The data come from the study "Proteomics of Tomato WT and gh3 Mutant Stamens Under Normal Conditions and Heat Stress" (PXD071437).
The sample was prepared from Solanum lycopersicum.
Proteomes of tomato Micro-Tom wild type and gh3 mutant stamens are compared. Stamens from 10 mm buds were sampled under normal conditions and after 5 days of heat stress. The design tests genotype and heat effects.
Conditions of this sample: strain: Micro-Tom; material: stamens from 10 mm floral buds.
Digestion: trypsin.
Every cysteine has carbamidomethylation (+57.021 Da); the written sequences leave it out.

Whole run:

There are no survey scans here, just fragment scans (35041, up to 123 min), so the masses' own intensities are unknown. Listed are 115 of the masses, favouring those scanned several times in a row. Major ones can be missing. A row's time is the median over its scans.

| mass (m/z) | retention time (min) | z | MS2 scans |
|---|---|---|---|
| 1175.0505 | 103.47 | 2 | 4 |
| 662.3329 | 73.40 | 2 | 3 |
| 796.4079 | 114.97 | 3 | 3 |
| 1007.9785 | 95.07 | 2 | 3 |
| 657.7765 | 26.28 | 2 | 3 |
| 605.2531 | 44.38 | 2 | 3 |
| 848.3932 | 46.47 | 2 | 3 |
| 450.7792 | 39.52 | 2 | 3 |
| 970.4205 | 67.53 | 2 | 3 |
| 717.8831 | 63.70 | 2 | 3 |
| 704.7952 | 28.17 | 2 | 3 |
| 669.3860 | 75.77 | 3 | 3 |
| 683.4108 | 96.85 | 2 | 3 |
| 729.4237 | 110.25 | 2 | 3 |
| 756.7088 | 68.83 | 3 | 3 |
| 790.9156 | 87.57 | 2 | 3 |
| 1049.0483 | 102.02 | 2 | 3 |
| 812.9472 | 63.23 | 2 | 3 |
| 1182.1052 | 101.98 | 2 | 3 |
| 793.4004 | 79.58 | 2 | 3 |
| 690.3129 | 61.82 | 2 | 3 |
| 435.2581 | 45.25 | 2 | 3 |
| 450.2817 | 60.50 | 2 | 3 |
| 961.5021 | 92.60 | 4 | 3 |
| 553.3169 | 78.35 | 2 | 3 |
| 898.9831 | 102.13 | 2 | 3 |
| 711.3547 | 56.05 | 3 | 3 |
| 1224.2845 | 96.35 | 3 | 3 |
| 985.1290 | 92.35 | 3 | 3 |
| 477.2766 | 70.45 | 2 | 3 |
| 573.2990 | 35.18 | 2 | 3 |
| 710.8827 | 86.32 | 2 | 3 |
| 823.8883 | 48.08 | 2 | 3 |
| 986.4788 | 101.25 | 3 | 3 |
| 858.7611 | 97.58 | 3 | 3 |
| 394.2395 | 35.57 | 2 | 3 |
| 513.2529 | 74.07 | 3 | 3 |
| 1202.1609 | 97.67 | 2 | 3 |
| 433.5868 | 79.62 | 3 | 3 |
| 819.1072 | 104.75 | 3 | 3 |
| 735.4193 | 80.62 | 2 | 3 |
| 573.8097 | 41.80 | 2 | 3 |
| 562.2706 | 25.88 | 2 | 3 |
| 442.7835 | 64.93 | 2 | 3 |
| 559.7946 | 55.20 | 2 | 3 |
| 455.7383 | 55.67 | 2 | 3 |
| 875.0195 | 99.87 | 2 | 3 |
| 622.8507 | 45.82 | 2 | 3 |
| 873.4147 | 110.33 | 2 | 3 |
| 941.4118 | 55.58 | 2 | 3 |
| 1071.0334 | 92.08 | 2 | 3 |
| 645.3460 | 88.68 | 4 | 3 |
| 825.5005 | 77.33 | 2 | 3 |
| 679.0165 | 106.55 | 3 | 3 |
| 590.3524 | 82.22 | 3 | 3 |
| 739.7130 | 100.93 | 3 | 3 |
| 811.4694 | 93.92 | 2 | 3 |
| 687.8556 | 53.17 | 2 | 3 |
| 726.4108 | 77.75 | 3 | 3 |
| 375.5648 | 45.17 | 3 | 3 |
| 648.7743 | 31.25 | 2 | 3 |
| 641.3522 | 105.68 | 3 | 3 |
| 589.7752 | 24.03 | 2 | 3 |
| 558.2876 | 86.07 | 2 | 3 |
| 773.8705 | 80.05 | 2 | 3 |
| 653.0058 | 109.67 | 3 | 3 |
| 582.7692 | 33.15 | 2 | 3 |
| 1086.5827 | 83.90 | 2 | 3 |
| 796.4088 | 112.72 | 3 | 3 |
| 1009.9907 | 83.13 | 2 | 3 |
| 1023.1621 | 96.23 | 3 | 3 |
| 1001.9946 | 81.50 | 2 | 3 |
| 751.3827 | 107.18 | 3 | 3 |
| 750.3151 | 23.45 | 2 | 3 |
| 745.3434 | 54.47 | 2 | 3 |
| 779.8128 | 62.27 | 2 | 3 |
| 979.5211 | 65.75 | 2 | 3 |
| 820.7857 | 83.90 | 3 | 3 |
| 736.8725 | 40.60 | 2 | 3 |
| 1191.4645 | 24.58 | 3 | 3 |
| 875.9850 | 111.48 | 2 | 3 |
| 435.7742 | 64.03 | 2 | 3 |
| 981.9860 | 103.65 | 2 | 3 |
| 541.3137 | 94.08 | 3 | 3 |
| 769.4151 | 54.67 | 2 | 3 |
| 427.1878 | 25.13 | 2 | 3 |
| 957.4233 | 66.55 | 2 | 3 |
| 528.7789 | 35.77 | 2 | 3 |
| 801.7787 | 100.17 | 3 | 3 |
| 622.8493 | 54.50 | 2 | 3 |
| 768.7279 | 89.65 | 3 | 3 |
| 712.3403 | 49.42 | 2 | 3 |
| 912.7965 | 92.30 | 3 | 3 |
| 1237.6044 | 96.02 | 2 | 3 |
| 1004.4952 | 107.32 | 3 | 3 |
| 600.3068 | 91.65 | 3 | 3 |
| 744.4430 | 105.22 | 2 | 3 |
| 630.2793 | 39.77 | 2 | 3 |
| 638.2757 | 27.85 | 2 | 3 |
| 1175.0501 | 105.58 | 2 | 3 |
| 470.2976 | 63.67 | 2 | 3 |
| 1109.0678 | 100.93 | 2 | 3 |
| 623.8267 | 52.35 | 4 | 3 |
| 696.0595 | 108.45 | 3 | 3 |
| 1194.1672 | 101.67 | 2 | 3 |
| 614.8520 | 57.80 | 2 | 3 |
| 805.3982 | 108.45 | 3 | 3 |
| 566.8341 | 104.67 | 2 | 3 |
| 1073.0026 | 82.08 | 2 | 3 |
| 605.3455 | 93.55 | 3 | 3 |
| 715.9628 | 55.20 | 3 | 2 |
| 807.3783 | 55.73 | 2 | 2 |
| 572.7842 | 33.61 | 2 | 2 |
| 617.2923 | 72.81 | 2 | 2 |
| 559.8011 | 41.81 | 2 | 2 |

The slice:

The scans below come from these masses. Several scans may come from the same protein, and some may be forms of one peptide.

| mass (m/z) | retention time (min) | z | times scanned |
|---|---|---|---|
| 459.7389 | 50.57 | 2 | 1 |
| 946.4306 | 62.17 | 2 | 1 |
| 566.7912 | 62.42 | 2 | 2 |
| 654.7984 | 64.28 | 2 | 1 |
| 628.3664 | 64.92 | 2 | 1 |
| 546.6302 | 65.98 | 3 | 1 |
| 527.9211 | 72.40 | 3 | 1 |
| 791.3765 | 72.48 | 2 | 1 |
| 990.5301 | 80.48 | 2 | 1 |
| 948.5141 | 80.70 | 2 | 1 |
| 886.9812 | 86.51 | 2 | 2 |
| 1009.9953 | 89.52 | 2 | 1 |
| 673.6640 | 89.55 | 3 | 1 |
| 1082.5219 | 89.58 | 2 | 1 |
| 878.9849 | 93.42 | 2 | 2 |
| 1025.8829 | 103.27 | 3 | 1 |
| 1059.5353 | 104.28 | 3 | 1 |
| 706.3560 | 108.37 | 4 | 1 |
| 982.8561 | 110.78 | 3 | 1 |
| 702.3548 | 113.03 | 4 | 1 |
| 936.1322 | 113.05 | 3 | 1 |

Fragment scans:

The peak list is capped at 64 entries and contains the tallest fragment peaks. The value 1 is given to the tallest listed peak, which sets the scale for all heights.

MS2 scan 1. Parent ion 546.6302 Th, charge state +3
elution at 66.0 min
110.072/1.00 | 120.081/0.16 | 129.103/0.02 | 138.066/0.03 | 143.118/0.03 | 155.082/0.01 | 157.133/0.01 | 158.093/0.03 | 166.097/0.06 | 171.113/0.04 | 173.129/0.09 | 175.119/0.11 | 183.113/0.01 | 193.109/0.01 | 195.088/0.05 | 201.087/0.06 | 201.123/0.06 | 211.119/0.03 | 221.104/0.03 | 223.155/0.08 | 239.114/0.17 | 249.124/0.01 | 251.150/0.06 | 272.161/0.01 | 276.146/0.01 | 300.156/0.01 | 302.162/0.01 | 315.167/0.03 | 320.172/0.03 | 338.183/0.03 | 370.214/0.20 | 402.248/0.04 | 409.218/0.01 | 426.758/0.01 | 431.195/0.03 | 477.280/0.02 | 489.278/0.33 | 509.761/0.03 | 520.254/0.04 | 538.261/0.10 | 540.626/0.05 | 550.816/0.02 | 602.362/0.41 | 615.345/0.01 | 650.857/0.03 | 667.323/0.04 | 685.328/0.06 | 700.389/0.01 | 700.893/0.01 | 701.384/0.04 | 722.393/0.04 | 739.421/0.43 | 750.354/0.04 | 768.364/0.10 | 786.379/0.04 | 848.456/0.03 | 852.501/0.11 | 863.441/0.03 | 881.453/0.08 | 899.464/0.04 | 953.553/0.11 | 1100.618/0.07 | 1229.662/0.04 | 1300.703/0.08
Annotated peaks: 175.119 -> y1 +R | 402.248 -> y3 +NL | 489.278 -> y4 +S | 602.362 -> y5 +I | 739.421 -> y6 +H | 370.214 -> y6++ | 852.501 -> y7 +I | 426.758 -> y7++ | 953.553 -> y8 +T | 477.280 -> y8++ | 1100.618 -> y9 +F | 550.816 -> y9++ | 1229.662 -> y10 +E | 1300.703 -> y11 +A | 650.857 -> y11++ | 700.389 -> y12++ +V | 239.114 -> b2 +HT | 338.183 -> b3 +V | 409.218 -> b4 +A | 538.261 -> b5 +E | 685.328 -> b6 +F | 786.379 -> b7 +T | 899.464 -> b8 +I | 158.093 -> y1-NH3 | 722.393 -> y6-NH3 | 221.104 -> b2-H2O | 320.172 -> b3-H2O | 520.254 -> b5-H2O | 667.323 -> b6-H2O | 768.364 -> b7-H2O | 881.453 -> b8-H2O | 509.761 -> b9-H2O++ | 211.119 -> a2 | 540.626 -> p-H2O+++ | 143.118 -> internal VA-CO | 171.113 -> internal VA | 173.129 -> internal TV-CO | 183.113 -> internal TV-H2O | 201.087 -> internal AE | 201.123 -> internal TV | 223.155 -> internal IH-CO | 249.124 -> internal FT | 251.150 -> internal IH | 272.161 -> internal TVA | 300.156 -> internal VAE | 315.167 -> internal ISN | 110.072 -> immonium H | 120.081 -> immonium F | 700.893 -> y12++ M+1
Call: HTVAEFTIHISNLR [99%]
Protein: Uncharacterized protein (A0A3Q7ENG6)

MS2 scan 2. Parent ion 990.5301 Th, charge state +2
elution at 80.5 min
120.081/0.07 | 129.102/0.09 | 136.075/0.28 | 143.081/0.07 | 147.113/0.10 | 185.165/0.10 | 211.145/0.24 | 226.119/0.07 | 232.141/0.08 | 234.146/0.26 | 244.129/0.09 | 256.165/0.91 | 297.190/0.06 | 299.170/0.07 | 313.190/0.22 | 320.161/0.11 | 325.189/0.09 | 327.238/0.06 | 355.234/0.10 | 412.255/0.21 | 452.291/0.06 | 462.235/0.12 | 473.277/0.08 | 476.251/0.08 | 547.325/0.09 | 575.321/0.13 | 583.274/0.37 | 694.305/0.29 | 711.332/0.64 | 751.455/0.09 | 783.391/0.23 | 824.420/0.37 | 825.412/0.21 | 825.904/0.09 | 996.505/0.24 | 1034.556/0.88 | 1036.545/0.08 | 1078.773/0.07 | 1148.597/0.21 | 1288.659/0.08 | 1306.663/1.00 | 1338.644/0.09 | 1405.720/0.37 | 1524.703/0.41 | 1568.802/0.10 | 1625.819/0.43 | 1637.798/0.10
Annotated peaks: 147.113 -> y1 +K | 234.146 -> y2 +S | 583.274 -> y5 +GYE | 711.332 -> y6 +Q | 824.420 -> y7 +I | 1034.556 -> y9 +PL | 1148.597 -> y10 +N | 1306.663 -> y12 +GT | 1405.720 -> y13 +V | 1568.802 -> y14 +Y | 1625.819 -> y15 +G | 143.081 -> b2 +AA | 256.165 -> b3 +L | 355.234 -> b4 +V | 412.255 -> b5 +G | 575.321 -> b6 +Y | 129.102 -> y1-H2O | 694.305 -> y6-NH3 | 1288.659 -> y12-H2O | 327.238 -> a4 | 547.325 -> a6 | 211.145 -> internal PL | 299.170 -> internal IQG | 320.161 -> internal VGY | 325.189 -> internal NPL | 452.291 -> internal PLIQ | 462.235 -> internal IQGY | 136.075 -> immonium Y
Call: AALVGYVGTNPLIQGYESK [99%]
Protein: Uncharacterized protein (A0A3Q7ENG6)

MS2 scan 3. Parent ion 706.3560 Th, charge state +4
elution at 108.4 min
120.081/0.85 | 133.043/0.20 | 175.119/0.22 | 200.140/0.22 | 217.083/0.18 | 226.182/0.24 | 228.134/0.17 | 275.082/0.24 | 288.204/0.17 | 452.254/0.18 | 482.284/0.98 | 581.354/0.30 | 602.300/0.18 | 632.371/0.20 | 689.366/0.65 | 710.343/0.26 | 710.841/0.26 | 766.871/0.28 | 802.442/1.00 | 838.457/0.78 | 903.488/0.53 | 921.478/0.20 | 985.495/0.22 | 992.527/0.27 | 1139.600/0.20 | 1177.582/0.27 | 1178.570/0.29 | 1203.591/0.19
Annotated peaks: 175.119 -> y1 +R | 288.204 -> y2 +L | 482.284 -> y4 +GH | 581.354 -> y5 +V | 838.457 -> y7 +QE | 985.495 -> y8 +M[Oxidation] | 1203.591 -> y10 +FA | 602.300 -> y10++ | 710.343 -> y12++ +SE | 766.871 -> y13++ +I | 200.140 -> b2 +KA | 689.366 -> b6 | 802.442 -> b7 +L | 903.488 -> b8 +T | 452.254 -> b8++ | 1177.582 -> b10 +CN | 992.527 -> y9-CH4SO | 1139.600 -> y10-CH4SO | 217.083 -> internal SE | 228.134 -> internal NL | 275.082 -> internal CN | 120.081 -> immonium F | 133.043 -> immonium C(cam) | 710.841 -> y12++ M+1
Call: KANLDFLTCNIISEFAM[Oxidation]QEVGHLR [99%]
Protein: Uncharacterized protein (A0A3Q7ENG6)

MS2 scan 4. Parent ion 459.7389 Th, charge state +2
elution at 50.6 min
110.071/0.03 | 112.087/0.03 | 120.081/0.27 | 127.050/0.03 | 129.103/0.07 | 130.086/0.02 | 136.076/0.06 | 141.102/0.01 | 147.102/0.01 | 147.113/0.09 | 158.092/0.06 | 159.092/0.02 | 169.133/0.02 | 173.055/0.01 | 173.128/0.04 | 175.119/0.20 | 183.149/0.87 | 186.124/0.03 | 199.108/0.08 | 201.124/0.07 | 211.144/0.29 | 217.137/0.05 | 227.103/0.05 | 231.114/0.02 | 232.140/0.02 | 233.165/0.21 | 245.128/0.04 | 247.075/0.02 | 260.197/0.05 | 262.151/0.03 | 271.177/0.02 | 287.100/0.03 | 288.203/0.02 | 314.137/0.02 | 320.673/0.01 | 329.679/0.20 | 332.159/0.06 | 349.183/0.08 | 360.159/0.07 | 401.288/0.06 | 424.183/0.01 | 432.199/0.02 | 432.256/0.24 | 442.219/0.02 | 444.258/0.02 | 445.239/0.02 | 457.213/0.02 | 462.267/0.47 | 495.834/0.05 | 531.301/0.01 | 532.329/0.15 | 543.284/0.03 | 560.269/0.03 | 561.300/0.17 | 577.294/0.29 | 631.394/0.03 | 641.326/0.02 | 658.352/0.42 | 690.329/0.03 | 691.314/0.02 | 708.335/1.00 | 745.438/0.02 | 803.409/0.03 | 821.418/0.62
Annotated peaks: 175.119 -> y1 +R | 262.151 -> y2 +S | 349.183 -> y3 +S | 462.267 -> y4 +L | 577.294 -> y5 +D | 708.335 -> y6 +M | 821.418 -> y7 +L | 211.144 -> b2 +PL | 457.213 -> b4 +MD | 158.092 -> y1-NH3 | 245.128 -> y2-NH3 | 332.159 -> y3-NH3 | 444.258 -> y4-H2O | 445.239 -> y4-NH3 | 560.269 -> y5-NH3 | 690.329 -> y6-H2O | 691.314 -> y6-NH3 | 803.409 -> y7-H2O | 183.149 -> a2 | 173.128 -> internal LS-CO | 201.124 -> internal LS | 247.075 -> internal MD | 360.159 -> internal LMD | 112.087 -> immonium R-NH3
Call: PLMDLSSR [99%]
Protein: Uncharacterized protein (A0A3Q7ENG6)

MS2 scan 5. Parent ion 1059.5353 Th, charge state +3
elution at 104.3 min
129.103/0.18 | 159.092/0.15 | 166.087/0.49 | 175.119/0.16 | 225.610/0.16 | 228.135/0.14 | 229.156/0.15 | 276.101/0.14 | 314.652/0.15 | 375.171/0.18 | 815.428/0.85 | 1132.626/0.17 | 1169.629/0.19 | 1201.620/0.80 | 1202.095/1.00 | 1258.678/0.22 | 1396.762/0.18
Annotated peaks: none made
Call: not identified

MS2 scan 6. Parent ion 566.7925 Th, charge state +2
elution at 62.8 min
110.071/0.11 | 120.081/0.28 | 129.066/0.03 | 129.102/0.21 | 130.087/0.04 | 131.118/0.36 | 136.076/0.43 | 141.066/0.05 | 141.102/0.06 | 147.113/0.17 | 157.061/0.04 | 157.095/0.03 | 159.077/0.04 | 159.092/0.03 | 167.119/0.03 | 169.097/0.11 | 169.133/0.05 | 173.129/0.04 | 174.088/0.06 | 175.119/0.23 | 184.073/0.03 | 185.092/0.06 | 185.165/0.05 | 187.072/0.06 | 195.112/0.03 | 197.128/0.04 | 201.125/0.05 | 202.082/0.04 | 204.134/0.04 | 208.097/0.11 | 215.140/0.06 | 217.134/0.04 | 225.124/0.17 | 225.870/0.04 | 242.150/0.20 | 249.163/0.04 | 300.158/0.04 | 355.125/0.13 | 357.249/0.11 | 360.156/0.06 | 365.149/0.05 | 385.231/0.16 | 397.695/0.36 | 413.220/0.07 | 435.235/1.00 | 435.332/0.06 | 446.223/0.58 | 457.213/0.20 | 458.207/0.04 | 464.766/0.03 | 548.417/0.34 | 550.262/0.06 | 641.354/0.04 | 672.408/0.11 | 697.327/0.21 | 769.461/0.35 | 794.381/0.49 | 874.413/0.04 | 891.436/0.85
Annotated peaks: 175.119 -> y1 +R | 435.235 -> y3 +PY | 550.262 -> y4 +D | 697.327 -> y5 +F | 794.381 -> y6 +P | 397.695 -> y6++ | 891.436 -> y7 +P | 446.223 -> y7++ | 242.150 -> b2 +LQ | 874.413 -> y7-NH3 | 225.124 -> b2-NH3 | 167.119 -> internal PP-CO | 195.112 -> internal PP | 360.156 -> internal PFD | 120.081 -> immonium F | 136.076 -> immonium Y
Call: LQPPFDPYR [99%]
Protein: Uncharacterized protein (A0A3Q7ENG6)

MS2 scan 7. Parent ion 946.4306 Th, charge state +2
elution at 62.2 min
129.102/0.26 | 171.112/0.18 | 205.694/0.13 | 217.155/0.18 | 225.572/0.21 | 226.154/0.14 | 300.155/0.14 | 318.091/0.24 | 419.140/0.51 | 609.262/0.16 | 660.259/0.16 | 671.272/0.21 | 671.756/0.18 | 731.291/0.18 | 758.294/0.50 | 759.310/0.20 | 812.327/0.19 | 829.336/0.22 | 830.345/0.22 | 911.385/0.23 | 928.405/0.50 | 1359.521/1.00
Annotated peaks: none made
Call: no confident match

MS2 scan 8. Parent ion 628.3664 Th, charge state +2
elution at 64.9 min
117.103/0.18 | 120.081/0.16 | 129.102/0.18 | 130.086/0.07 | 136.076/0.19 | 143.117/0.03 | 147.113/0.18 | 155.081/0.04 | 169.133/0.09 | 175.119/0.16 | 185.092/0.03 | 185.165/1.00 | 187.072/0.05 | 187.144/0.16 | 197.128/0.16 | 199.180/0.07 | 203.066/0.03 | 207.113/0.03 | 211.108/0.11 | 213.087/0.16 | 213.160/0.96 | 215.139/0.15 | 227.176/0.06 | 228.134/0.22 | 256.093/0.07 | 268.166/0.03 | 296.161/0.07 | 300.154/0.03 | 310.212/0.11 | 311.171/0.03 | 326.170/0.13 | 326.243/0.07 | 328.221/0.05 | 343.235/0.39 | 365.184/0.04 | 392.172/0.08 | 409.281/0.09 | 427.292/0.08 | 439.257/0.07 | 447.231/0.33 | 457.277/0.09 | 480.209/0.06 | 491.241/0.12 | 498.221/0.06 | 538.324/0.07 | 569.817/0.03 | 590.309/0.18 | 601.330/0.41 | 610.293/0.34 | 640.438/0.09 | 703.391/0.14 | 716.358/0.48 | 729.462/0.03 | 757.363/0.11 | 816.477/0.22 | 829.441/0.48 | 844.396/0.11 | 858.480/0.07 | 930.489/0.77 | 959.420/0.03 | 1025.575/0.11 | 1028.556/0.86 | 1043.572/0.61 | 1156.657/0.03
Annotated peaks: 147.113 -> y1 +K | 343.235 -> y3 +PV | 457.277 -> y4 +N | 601.330 -> y6 +GS | 716.358 -> y7 +D | 829.441 -> y8 +L | 930.489 -> y9 +T | 1043.572 -> y10 +L | 1156.657 -> y11 +L | 213.160 -> b2 +VL | 326.243 -> b3 +L | 427.292 -> b4 +T | 129.102 -> y1-H2O | 130.086 -> y1-NH3 | 409.281 -> b4-H2O | 185.165 -> a2 | 169.133 -> internal PV-CO | 187.144 -> internal LT-CO | 197.128 -> internal PV | 199.180 -> internal LL-CO | 215.139 -> internal LT | 227.176 -> internal LL | 310.212 -> internal LLT-H2O | 311.171 -> internal NPV | 328.221 -> internal LLT
Call: VLLTLDGSNPVK [99%]
Protein: N-carbamoylputrescine amidase (CPA, Q9XGI9)

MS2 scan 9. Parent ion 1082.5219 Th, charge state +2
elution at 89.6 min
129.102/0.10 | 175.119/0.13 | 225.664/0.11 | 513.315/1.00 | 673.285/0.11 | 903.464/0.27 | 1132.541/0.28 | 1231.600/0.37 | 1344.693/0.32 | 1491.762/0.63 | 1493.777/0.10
Annotated peaks: 175.119 -> y1 +R | 513.315 -> y4 +PLQ | 903.464 -> y7 +FQD | 1132.541 -> y9 +ND | 1231.600 -> y10 +V | 1344.693 -> y11 +L | 1491.762 -> y12 +F | 673.285 -> b7
Call: SADDANVFLVNDFQDPLQR [90%]
Protein: TBC1 domain family member 15 (LOC101259814, A0A3Q7JSA7)

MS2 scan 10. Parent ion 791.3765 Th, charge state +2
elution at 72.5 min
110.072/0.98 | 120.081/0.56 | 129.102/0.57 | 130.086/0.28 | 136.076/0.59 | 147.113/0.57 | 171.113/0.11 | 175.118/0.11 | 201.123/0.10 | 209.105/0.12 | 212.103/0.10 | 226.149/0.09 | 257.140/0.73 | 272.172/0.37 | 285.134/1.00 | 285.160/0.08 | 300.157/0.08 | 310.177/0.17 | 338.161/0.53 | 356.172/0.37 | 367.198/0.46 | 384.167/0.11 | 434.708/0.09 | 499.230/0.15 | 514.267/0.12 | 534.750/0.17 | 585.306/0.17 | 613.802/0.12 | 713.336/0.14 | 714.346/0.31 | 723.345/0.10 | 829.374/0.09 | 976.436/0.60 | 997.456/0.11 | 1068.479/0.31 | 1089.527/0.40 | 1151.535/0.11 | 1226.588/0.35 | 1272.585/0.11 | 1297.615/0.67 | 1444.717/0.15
Annotated peaks: 147.113 -> y1 +K | 310.177 -> y2 +Y | 367.198 -> y3 +G | 514.267 -> y4 +F | 585.306 -> y5 +A | 714.346 -> y6 +E | 829.374 -> y7 +D | 976.436 -> y8 +F | 1089.527 -> y9 +L | 1226.588 -> y10 +H | 613.802 -> y10++ | 1297.615 -> y11 +A | 285.134 -> b2 +HF | 356.172 -> b3 +A | 434.708 -> b7++ | 997.456 -> b8 +E | 499.230 -> b8++ | 1068.479 -> b9 +A | 534.750 -> b9++ | 1272.585 -> b11 +FG | 129.102 -> y1-H2O | 130.086 -> y1-NH3 | 338.161 -> b3-H2O | 257.140 -> a2 | 209.105 -> internal AH | 110.072 -> immonium H | 120.081 -> immonium F | 136.076 -> immonium Y
Call: HFAHLFDEAFGYK [99%]
Protein: Uncharacterized protein (A0A3Q7ENG6)

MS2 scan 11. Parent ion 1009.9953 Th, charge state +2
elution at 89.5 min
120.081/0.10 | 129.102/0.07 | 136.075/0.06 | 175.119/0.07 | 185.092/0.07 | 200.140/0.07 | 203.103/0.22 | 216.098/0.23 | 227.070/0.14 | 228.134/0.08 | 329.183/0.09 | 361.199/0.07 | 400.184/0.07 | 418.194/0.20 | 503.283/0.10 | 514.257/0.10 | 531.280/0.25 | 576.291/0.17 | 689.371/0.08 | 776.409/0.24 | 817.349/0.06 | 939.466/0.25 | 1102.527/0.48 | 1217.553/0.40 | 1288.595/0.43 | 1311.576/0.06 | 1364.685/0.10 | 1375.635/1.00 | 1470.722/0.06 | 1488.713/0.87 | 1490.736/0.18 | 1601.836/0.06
Annotated peaks: 175.119 -> y1 +R | 361.199 -> y2 +W | 576.291 -> y4 +SQ | 689.371 -> y5 +L | 776.409 -> y6 +S | 939.466 -> y7 +Y | 1102.527 -> y8 +Y | 1217.553 -> y9 +D | 1288.595 -> y10 +A | 1375.635 -> y11 +S | 1488.713 -> y12 +L | 203.103 -> b2 +TT | 418.194 -> b4 +TN | 531.280 -> b5 +I | 1470.722 -> y12-H2O | 185.092 -> b2-H2O | 400.184 -> b4-H2O | 514.257 -> b5-NH3 | 503.283 -> a5 | 200.140 -> internal NI-CO | 216.098 -> internal TN | 228.134 -> internal NI | 329.183 -> internal TNI | 136.075 -> immonium Y
Call: TTTNILSADYYSLSQWR [99%]
Protein: Uncharacterized protein (A0A3Q7ENG6)

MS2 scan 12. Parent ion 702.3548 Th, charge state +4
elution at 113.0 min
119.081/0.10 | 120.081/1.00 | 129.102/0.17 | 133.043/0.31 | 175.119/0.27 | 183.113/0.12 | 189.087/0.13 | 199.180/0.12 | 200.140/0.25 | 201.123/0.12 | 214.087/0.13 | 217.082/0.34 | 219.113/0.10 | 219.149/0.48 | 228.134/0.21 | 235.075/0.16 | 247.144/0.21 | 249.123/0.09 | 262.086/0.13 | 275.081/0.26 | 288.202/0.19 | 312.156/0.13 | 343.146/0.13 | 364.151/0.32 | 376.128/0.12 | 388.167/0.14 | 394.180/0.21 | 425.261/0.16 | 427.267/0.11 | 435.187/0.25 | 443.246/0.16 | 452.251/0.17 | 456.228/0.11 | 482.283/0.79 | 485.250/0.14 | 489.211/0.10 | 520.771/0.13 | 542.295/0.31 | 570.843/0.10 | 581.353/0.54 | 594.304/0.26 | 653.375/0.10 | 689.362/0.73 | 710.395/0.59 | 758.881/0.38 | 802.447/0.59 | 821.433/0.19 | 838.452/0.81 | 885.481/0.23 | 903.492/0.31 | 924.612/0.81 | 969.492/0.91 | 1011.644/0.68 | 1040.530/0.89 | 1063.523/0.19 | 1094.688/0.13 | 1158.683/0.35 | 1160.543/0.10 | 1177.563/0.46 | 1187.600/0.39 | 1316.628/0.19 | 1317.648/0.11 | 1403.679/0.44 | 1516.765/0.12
Relative to scan 3, the neutral mass is about 16.00 Da lighter. Recurring here: scan 3's b8, b8++, b10, y1, y2, y4, y5 and y7. Shifted by that mass, divided by the ion's charge: scan 3's y8 to 969.492, y10 to 1187.600, y10++ to 594.304, y13++ to 758.881.
Annotated peaks: 175.119 -> y1 +R | 288.202 -> y2 +L | 425.261 -> y3 +H | 482.283 -> y4 +G | 581.353 -> y5 +V | 710.395 -> y6 +E | 838.452 -> y7 +Q | 969.492 -> y8 +M | 485.250 -> y8++ | 1040.530 -> y9 +A | 520.771 -> y9++ | 1187.600 -> y10 +F | 594.304 -> y10++ | 1316.628 -> y11 +E | 1403.679 -> y12 +S | 1516.765 -> y13 +I | 758.881 -> y13++ | 200.140 -> b2 +KA | 427.267 -> b4 +NL | 542.295 -> b5 +D | 689.362 -> b6 +F | 802.447 -> b7 +L | 903.492 -> b8 +T | 452.251 -> b8++ | 1063.523 -> b9 +C | 1177.563 -> b10 +N | 821.433 -> y7-NH3 | 183.113 -> b2-NH3 | 885.481 -> b8-H2O | 443.246 -> b8-H2O++ | 1160.543 -> b10-NH3 | 189.087 -> internal SE-CO | 201.123 -> internal IS | 217.082 -> internal SE | 219.113 -> internal FA | 228.134 -> internal NL | 262.086 -> internal TC | 275.081 -> internal CN | 364.151 -> internal SEF | 376.128 -> internal TCN | 388.167 -> internal CNI | 435.187 -> internal SEFA | 489.211 -> internal LTCN | 120.081 -> immonium F | 133.043 -> immonium C(cam)
Call: KANLDFLTCNIISEFAMQEVGHLR [99%]
Protein: Uncharacterized protein (A0A3Q7ENG6)

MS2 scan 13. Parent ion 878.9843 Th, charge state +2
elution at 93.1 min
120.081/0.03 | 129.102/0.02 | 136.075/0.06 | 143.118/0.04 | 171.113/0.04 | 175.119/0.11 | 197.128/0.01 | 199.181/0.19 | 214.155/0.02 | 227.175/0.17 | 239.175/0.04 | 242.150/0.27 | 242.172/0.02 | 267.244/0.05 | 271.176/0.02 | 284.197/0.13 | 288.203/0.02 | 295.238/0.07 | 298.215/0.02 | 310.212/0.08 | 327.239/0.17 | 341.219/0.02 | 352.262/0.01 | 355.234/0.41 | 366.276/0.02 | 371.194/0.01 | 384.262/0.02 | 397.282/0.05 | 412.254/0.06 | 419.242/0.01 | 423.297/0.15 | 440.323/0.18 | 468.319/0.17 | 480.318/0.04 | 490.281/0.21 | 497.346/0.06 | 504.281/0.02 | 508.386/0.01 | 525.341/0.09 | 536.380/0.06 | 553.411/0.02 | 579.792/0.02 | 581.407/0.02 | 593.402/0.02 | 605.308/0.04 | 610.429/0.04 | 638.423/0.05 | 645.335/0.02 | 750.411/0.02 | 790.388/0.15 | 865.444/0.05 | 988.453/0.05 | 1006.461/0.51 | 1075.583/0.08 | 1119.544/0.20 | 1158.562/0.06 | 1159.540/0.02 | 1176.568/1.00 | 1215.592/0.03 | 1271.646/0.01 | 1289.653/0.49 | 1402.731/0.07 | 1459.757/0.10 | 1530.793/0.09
Annotated peaks: 175.119 -> y1 +R | 288.203 -> y2 +I | 419.242 -> y3 +M | 490.281 -> y4 +A | 605.308 -> y5 +D | 790.388 -> y7 +GQ | 1006.461 -> y9 +ES | 1119.544 -> y10 +I | 1176.568 -> y11 +G | 1289.653 -> y12 +L | 645.335 -> y12++ | 1402.731 -> y13 +L | 1459.757 -> y14 +G | 1530.793 -> y15 +A | 227.175 -> b2 +LL | 298.215 -> b3 +A | 355.234 -> b4 +G | 468.319 -> b5 +L | 581.407 -> b6 +L | 638.423 -> b7 +G | 271.176 -> y2-NH3 | 988.453 -> y9-H2O | 1158.562 -> y11-H2O | 1159.540 -> y11-NH3 | 1271.646 -> y12-H2O | 199.181 -> a2 | 327.239 -> a4 | 440.323 -> a5 | 553.411 -> a6 | 610.429 -> a7 | 143.118 -> internal GL-CO | 171.113 -> internal GL | 242.150 -> internal LAG | 284.197 -> internal GLL | 341.219 -> internal GLLG | 397.282 -> internal LLGI
Call: LLAGLLGIESGQDAMIR [99%]
Protein: Uncharacterized protein (A0A3Q7ENG6)

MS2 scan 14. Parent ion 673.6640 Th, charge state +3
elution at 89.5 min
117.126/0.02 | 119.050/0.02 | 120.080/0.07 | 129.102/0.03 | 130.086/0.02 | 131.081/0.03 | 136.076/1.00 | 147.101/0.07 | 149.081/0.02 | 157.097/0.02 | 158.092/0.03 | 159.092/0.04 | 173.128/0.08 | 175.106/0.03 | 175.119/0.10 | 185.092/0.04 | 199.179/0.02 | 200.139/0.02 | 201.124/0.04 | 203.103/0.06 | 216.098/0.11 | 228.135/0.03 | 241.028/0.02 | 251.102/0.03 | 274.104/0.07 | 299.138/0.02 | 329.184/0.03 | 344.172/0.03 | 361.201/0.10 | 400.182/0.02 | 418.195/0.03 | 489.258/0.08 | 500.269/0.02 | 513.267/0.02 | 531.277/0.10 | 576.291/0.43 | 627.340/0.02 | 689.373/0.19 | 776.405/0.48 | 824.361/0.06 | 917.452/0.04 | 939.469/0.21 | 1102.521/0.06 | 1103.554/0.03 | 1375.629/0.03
Same neutral mass as scan 11, in a different charge state and at about the same time. The peaks in common include scan 11's y1, y2, y4, y5, y6, y7, y8 and y11.
Annotated peaks: 175.119 -> y1 +R | 361.201 -> y2 +W | 489.258 -> y3 +Q | 576.291 -> y4 +S | 689.373 -> y5 +L | 776.405 -> y6 +S | 939.469 -> y7 +Y | 1102.521 -> y8 +Y | 1375.629 -> y11 +SAD | 203.103 -> b2 +TT | 418.195 -> b4 +TN | 531.277 -> b5 +I | 917.452 -> b9 | 158.092 -> y1-NH3 | 344.172 -> y2-NH3 | 185.092 -> b2-H2O | 400.182 -> b4-H2O | 513.267 -> b5-H2O | 627.340 -> b6-NH3 | 175.106 -> a2 | 173.128 -> internal LS-CO | 200.139 -> internal NI-CO | 201.124 -> internal LS | 216.098 -> internal TN | 228.135 -> internal NI | 251.102 -> internal YS | 274.104 -> internal SAD | 329.184 -> internal TNI | 136.076 -> immonium Y | 159.092 -> immonium W
Call: TTTNILSADYYSLSQWR [99%]
Protein: Uncharacterized protein (A0A3Q7ENG6)

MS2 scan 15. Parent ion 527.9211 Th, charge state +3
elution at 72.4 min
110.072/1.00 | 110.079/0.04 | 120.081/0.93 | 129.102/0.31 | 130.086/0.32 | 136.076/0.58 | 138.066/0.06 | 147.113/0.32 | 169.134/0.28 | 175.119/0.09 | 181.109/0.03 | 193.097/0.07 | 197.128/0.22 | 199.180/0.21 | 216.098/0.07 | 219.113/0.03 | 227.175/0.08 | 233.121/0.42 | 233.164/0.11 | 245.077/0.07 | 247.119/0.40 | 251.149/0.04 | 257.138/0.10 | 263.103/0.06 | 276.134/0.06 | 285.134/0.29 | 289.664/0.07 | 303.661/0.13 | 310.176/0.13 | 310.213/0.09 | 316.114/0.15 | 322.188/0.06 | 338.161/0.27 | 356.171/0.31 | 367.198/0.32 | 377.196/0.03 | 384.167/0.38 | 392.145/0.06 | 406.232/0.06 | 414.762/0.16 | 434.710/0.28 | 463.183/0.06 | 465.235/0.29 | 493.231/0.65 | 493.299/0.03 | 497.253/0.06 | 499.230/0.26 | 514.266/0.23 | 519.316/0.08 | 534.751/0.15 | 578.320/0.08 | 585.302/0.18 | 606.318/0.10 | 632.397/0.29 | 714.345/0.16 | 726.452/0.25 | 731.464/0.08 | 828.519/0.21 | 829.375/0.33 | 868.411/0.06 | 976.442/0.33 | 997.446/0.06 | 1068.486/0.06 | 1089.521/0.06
The same neutral mass as scan 10, in a different charge state and at about the same time. Recurring here: scan 10's y2, y3, y4, y5, y6, y7, y8 and y9.
Annotated peaks: 147.113 -> y1 +K | 310.176 -> y2 +Y | 367.198 -> y3 +G | 514.266 -> y4 +F | 585.302 -> y5 +A | 714.345 -> y6 +E | 829.375 -> y7 +D | 976.442 -> y8 +F | 1089.521 -> y9 +L | 285.134 -> b2 +HF | 356.171 -> b3 +A | 493.231 -> b4 +H | 247.119 -> b4++ | 606.318 -> b5 +L | 303.661 -> b5++ | 377.196 -> b6++ +F | 868.411 -> b7 +D | 434.710 -> b7++ | 997.446 -> b8 +E | 499.230 -> b8++ | 1068.486 -> b9 +A | 534.751 -> b9++ | 129.102 -> y1-H2O | 130.086 -> y1-NH3 | 338.161 -> b3-H2O | 257.138 -> a2 | 465.235 -> a4 | 578.320 -> a5 | 219.113 -> internal FA | 245.077 -> internal DE | 251.149 -> internal HL | 263.103 -> internal FD | 276.134 -> internal AFG | 316.114 -> internal DEA | 322.188 -> internal AHL | 392.145 -> internal FDE | 463.183 -> internal FDEA | 110.072 -> immonium H | 120.081 -> immonium F | 136.076 -> immonium Y
Call: HFAHLFDEAFGYK [99%]
Protein: Uncharacterized protein (A0A3Q7ENG6)
Apparently also in the isolation window: LLPVIITASK/2 at m/z 527.85, with 227.175 -> b2 | 406.232 -> y4 | 519.316 -> y5 | 632.397 -> y6 | 731.464 -> y7 | 828.519 -> y8

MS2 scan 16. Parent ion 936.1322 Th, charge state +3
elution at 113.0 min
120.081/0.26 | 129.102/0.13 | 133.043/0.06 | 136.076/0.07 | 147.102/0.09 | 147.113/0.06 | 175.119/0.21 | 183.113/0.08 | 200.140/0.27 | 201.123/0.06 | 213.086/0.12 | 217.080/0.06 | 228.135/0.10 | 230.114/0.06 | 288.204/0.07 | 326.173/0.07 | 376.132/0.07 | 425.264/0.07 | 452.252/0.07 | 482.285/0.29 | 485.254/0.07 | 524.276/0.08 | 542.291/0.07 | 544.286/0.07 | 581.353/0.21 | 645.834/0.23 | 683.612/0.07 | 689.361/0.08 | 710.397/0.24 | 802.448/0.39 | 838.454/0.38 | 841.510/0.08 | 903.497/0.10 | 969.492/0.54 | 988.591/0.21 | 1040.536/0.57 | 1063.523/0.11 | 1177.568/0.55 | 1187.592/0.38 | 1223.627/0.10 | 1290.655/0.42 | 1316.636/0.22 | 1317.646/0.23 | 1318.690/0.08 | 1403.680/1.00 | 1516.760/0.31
Same neutral mass as scan 12, at another charge and at about the same time. Recurring here: that scan's y7, y8, y8++, y9, y10, y11, y12 and y13.
Annotated peaks: 175.119 -> y1 +R | 288.204 -> y2 +L | 425.264 -> y3 +H | 482.285 -> y4 +G | 581.353 -> y5 +V | 710.397 -> y6 +E | 838.454 -> y7 +Q | 969.492 -> y8 +M | 485.254 -> y8++ | 1040.536 -> y9 +A | 1187.592 -> y10 +F | 1316.636 -> y11 +E | 1403.680 -> y12 +S | 1516.760 -> y13 +I | 200.140 -> b2 +KA | 542.291 -> b5 +NLD | 689.361 -> b6 +F | 802.448 -> b7 +L | 903.497 -> b8 +T | 452.252 -> b8++ | 1063.523 -> b9 +C | 1177.568 -> b10 +N | 1290.655 -> b11 +I | 645.834 -> b11++ | 183.113 -> b2-NH3 | 201.123 -> internal IS | 217.080 -> internal SE | 228.135 -> internal NL | 376.132 -> internal TCN | 120.081 -> immonium F | 133.043 -> immonium C(cam) | 1317.646 -> y11 M+1
Call: KANLDFLTCNIISEFAMQEVGHLR [90%]
Protein: Uncharacterized protein (A0A3Q7ENG6)

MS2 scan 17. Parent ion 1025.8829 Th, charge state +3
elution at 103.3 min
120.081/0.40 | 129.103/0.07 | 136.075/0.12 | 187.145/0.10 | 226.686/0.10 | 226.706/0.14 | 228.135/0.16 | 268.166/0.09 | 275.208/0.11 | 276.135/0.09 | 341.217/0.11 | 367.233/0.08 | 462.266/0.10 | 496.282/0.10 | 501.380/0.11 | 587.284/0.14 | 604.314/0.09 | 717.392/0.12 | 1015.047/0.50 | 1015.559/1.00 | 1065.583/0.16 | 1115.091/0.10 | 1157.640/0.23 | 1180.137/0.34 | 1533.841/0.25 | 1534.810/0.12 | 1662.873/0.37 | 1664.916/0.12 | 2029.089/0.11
Annotated peaks: 275.208 -> y2 +KK | 501.380 -> y4 +LI | 1157.640 -> y10 | 1533.841 -> y14 | 1662.873 -> y15 +E | 2029.089 -> y19 | 1015.047 -> y19++ | 1065.583 -> y20++ +T | 276.135 -> b3 +AGF | 604.314 -> b6 +TLN | 717.392 -> b7 +I | 129.103 -> y1-H2O | 587.284 -> b6-NH3 | 228.135 -> internal LN | 268.166 -> internal PGL | 341.217 -> internal LNI | 367.233 -> internal PGLV | 120.081 -> immonium F | 136.075 -> immonium Y
Call: AGFTLNIIDTPGLVEGGYVNDQALDLIKK isolated at M+1 [90%]
Protein: Translocase of chloroplast (LOC101248855, A0A3Q7FP54)

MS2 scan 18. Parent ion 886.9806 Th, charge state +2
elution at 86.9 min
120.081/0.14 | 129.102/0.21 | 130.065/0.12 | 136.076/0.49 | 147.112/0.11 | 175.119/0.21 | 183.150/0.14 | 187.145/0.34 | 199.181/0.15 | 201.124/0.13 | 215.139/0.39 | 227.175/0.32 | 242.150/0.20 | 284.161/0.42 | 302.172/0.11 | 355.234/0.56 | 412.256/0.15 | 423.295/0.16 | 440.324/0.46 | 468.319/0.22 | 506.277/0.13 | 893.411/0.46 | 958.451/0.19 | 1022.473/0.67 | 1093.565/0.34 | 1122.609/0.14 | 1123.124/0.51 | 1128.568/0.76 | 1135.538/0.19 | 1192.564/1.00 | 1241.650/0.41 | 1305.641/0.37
Compared with scan 13, this peptide measures about 15.99 Da heavier. Shared peaks include that scan's b2, b4, b5 and y1. Moved by the same mass: scan 13's y4 to 506.277, y9 to 1022.473, y10 to 1135.538, y11 to 1192.564, y12 to 1305.641.
Annotated peaks: 175.119 -> y1 +R | 506.277 -> y4 +AM[Oxidation]I | 893.411 -> y8 | 1022.473 -> y9 +E | 1135.538 -> y10 +I | 1192.564 -> y11 +G | 1305.641 -> y12 +L | 227.175 -> b2 +LL | 355.234 -> b4 +AG | 468.319 -> b5 +L | 1128.568 -> y11-CH4SO | 1241.650 -> y12-CH4SO | 199.181 -> a2 | 440.324 -> a5 | 242.150 -> internal LAG
Call: LLAGLLGIESGQDAM[Oxidation]IR [99%]
Protein: Uncharacterized protein (A0A3Q7ENG6)

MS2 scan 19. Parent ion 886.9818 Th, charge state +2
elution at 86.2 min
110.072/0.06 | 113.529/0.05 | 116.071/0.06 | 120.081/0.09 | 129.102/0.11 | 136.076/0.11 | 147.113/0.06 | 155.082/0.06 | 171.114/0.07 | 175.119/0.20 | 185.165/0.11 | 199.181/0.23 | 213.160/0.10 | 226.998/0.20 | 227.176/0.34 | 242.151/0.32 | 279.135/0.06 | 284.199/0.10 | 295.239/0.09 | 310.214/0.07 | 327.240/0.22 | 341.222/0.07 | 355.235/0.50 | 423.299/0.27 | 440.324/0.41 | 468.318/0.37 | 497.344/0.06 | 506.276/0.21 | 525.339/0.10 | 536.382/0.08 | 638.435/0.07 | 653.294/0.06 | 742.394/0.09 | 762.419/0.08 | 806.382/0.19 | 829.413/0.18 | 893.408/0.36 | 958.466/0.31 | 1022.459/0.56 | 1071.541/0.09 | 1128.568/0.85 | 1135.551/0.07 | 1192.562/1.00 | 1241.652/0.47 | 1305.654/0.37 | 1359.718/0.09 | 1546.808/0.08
The same precursor as scan 18. The peaks in common include that scan's b5, y1, y4, y8, y9, y10, y11 and y12.
Annotated peaks: 175.119 -> y1 +R | 506.276 -> y4 +AM[Oxidation]I | 806.382 -> y7 +GQD | 893.408 -> y8 +S | 1022.459 -> y9 +E | 1135.551 -> y10 +I | 1192.562 -> y11 +G | 1305.654 -> y12 +L | 1546.808 -> y15 +AGL | 227.176 -> b2 +LL | 355.235 -> b4 +AG | 468.318 -> b5 +L | 829.413 -> y8-CH4SO | 958.466 -> y9-CH4SO | 1071.541 -> y10-CH4SO | 1128.568 -> y11-CH4SO | 1241.652 -> y12-CH4SO | 199.181 -> a2 | 327.240 -> a4 | 440.324 -> a5 | 171.114 -> internal GL | 242.151 -> internal LAG | 284.199 -> internal GLL | 341.222 -> internal GLLG
Call: LLAGLLGIESGQDAM[Oxidation]IR [99%]
Protein: Uncharacterized protein (A0A3Q7ENG6)

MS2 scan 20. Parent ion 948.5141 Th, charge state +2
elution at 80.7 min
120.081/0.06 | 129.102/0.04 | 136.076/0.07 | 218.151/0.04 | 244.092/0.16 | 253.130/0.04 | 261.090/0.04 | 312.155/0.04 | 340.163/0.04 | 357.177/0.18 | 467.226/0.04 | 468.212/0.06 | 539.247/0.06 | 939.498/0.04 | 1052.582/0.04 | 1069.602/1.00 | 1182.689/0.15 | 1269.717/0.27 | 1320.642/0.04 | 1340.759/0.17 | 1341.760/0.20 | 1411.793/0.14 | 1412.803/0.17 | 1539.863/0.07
Annotated peaks: 1069.602 -> y10 | 1182.689 -> y11 +I | 1269.717 -> y12 +S | 1340.759 -> y13 +A | 1411.793 -> y14 +A | 1539.863 -> y15 +Q | 244.092 -> b2 +QD | 357.177 -> b3 +I | 1052.582 -> y10-NH3 | 467.226 -> b4-H2O | 468.212 -> b4-NH3 | 539.247 -> b5-NH3 | 939.498 -> p-H2O++ | 1341.760 -> y13 M+1 | 1412.803 -> y14 M+1
Call: QDIQAASIPVVLVENSGR [90%]
Protein: Translocase of chloroplast (LOC101248855, A0A3Q7FP54)

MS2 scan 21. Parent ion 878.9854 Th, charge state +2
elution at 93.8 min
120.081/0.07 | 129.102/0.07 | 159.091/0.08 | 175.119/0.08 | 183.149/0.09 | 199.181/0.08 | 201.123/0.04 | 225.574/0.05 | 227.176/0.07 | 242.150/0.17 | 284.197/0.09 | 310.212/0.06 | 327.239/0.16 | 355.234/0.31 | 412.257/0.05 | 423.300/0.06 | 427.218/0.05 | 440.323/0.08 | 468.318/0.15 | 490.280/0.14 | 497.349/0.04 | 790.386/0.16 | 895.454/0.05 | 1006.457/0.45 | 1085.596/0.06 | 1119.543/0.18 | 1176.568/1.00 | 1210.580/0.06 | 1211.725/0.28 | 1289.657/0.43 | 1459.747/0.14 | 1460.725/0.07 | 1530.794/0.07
Same precursor as scan 13. Shared peaks include that scan's y4, y7, y9, y10, y11, y12, y14 and y15.
Annotated peaks: 175.119 -> y1 +R | 490.280 -> y4 +AMI | 790.386 -> y7 +GQD | 1006.457 -> y9 +ES | 1119.543 -> y10 +I | 1176.568 -> y11 +G | 1289.657 -> y12 +L | 1459.747 -> y14 +GL | 1530.794 -> y15 +A | 227.176 -> b2 +LL | 355.234 -> b4 +AG | 468.318 -> b5 +L | 199.181 -> a2 | 327.239 -> a4 | 440.323 -> a5 | 242.150 -> internal LAG | 284.197 -> internal GLL
Call: LLAGLLGIESGQDAMIR [99%]
Protein: Uncharacterized protein (A0A3Q7ENG6)

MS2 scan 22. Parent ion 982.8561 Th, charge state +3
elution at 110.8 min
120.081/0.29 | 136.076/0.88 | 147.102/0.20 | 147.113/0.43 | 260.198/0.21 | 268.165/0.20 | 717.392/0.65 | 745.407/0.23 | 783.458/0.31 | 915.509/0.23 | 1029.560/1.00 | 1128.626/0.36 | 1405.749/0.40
Annotated peaks: 147.113 -> y1 +K | 260.198 -> y2 +I | 915.509 -> y8 | 1029.560 -> y9 +N | 1128.626 -> y10 +V | 1405.749 -> y13 +GGY | 717.392 -> b7 | 783.458 -> y7-NH3 | 268.165 -> internal PGL | 120.081 -> immonium F | 136.076 -> immonium Y
Call: AGFTLNIIDTPGLVEGGYVNDQALDLIK [90%]
Protein: Translocase of chloroplast (LOC101248855, A0A3Q7FP54)

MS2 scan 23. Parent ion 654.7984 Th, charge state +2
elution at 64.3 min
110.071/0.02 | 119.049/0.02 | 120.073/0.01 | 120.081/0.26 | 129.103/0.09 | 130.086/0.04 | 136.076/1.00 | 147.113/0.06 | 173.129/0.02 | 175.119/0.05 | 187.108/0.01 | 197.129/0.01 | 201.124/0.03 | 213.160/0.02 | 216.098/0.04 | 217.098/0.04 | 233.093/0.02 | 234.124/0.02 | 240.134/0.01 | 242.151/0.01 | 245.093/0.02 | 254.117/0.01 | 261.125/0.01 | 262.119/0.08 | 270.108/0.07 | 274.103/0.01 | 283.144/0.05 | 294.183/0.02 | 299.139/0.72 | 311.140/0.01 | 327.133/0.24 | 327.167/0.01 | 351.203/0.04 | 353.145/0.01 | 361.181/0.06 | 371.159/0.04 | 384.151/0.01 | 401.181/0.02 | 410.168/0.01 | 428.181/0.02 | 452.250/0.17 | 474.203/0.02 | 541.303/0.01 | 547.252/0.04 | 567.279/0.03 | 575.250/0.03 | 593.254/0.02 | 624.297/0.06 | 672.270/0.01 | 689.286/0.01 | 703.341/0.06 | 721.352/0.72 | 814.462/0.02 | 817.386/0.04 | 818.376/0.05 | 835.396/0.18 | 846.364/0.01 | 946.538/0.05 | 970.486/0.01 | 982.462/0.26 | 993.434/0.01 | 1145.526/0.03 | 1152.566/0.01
Annotated peaks: 147.113 -> y1 +K | 294.183 -> y2 +F | 351.203 -> y3 +G | 452.250 -> y4 +T | 567.279 -> y5 +D | 624.297 -> y6 +G | 721.352 -> y7 +P | 361.181 -> y7++ | 835.396 -> y8 +N | 982.462 -> y9 +F | 1145.526 -> y10 +Y | 327.133 -> b2 +YY | 474.203 -> b3 +F | 129.103 -> y1-H2O | 130.086 -> y1-NH3 | 703.341 -> y7-H2O | 817.386 -> y8-H2O | 818.376 -> y8-NH3 | 299.139 -> a2 | 234.124 -> internal FN-CO | 262.119 -> internal FN | 270.108 -> internal PGD | 274.103 -> internal GDT | 283.144 -> internal YF-CO | 311.140 -> internal YF | 371.159 -> internal PGDT | 384.151 -> internal NPGD | 428.181 -> internal PGDTG | 575.250 -> internal PGDTGF | 120.081 -> immonium F | 136.076 -> immonium Y
Call: YYFNPGDTGFK [99%]
Protein: N-carbamoylputrescine amidase (CPA, Q9XGI9)

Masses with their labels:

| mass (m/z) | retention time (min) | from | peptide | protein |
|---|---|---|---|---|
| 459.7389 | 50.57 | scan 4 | PLMDLSSR | Uncharacterized protein (A0A3Q7ENG6) |
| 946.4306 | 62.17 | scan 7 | unknown | - |
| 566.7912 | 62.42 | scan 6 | LQPPFDPYR | Uncharacterized protein (A0A3Q7ENG6) |
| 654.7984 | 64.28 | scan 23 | YYFNPGDTGFK | CPA |
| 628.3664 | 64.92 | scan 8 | VLLTLDGSNPVK | CPA |
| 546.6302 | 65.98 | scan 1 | HTVAEFTIHISNLR | Uncharacterized protein (A0A3Q7ENG6) |
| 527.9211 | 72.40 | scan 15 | HFAHLFDEAFGYK | Uncharacterized protein (A0A3Q7ENG6) |
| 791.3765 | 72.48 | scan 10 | HFAHLFDEAFGYK | Uncharacterized protein (A0A3Q7ENG6) |
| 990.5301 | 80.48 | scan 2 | AALVGYVGTNPLIQGYESK | Uncharacterized protein (A0A3Q7ENG6) |
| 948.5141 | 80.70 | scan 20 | QDIQAASIPVVLVENSGR | Translocase of chloroplast (A0A3Q7FP54) |
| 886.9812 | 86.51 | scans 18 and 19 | LLAGLLGIESGQDAM[Oxidation]IR | Uncharacterized protein (A0A3Q7ENG6) |
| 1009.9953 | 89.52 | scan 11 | TTTNILSADYYSLSQWR | Uncharacterized protein (A0A3Q7ENG6) |
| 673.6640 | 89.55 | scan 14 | TTTNILSADYYSLSQWR | Uncharacterized protein (A0A3Q7ENG6) |
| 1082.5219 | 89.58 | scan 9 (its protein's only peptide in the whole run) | SADDANVFLVNDFQDPLQR | TBC1 domain family member 15 (A0A3Q7JSA7) (rests on one peptide) |
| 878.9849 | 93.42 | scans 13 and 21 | LLAGLLGIESGQDAMIR | Uncharacterized protein (A0A3Q7ENG6) |
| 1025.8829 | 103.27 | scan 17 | AGFTLNIIDTPGLVEGGYVNDQALDLIKK isolated at M+1 | Translocase of chloroplast (A0A3Q7FP54) |
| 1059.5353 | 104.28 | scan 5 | unknown | - |
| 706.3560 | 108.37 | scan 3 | KANLDFLTCNIISEFAM[Oxidation]QEVGHLR | Uncharacterized protein (A0A3Q7ENG6) |
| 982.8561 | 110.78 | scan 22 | AGFTLNIIDTPGLVEGGYVNDQALDLIK | Translocase of chloroplast (A0A3Q7FP54) |
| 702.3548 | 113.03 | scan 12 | KANLDFLTCNIISEFAMQEVGHLR | Uncharacterized protein (A0A3Q7ENG6) |
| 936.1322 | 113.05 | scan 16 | KANLDFLTCNIISEFAMQEVGHLR | Uncharacterized protein (A0A3Q7ENG6) |

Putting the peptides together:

- Scans 1, 2, 3, 4, 6, 10, 11, 12, 13, 14, 15, 16, 18, 19 and 21: 8 peptides of Uncharacterized protein (A0A3Q7ENG6). These scans cover residues 103-126, 138-167, 182-200, 202-218, 234-247 and 272-288 of its 1337 residues.
- Scans 8 and 23: 2 peptides of N-carbamoylputrescine amidase (CPA, Q9XGI9). These scans cover residues 133-143 and 289-300 of its 300 residues.
- Scans 17, 20 and 22: 3 peptides of Translocase of chloroplast (LOC101248855, A0A3Q7FP54). These scans cover residues 83-111 and 196-213 of its 301 residues.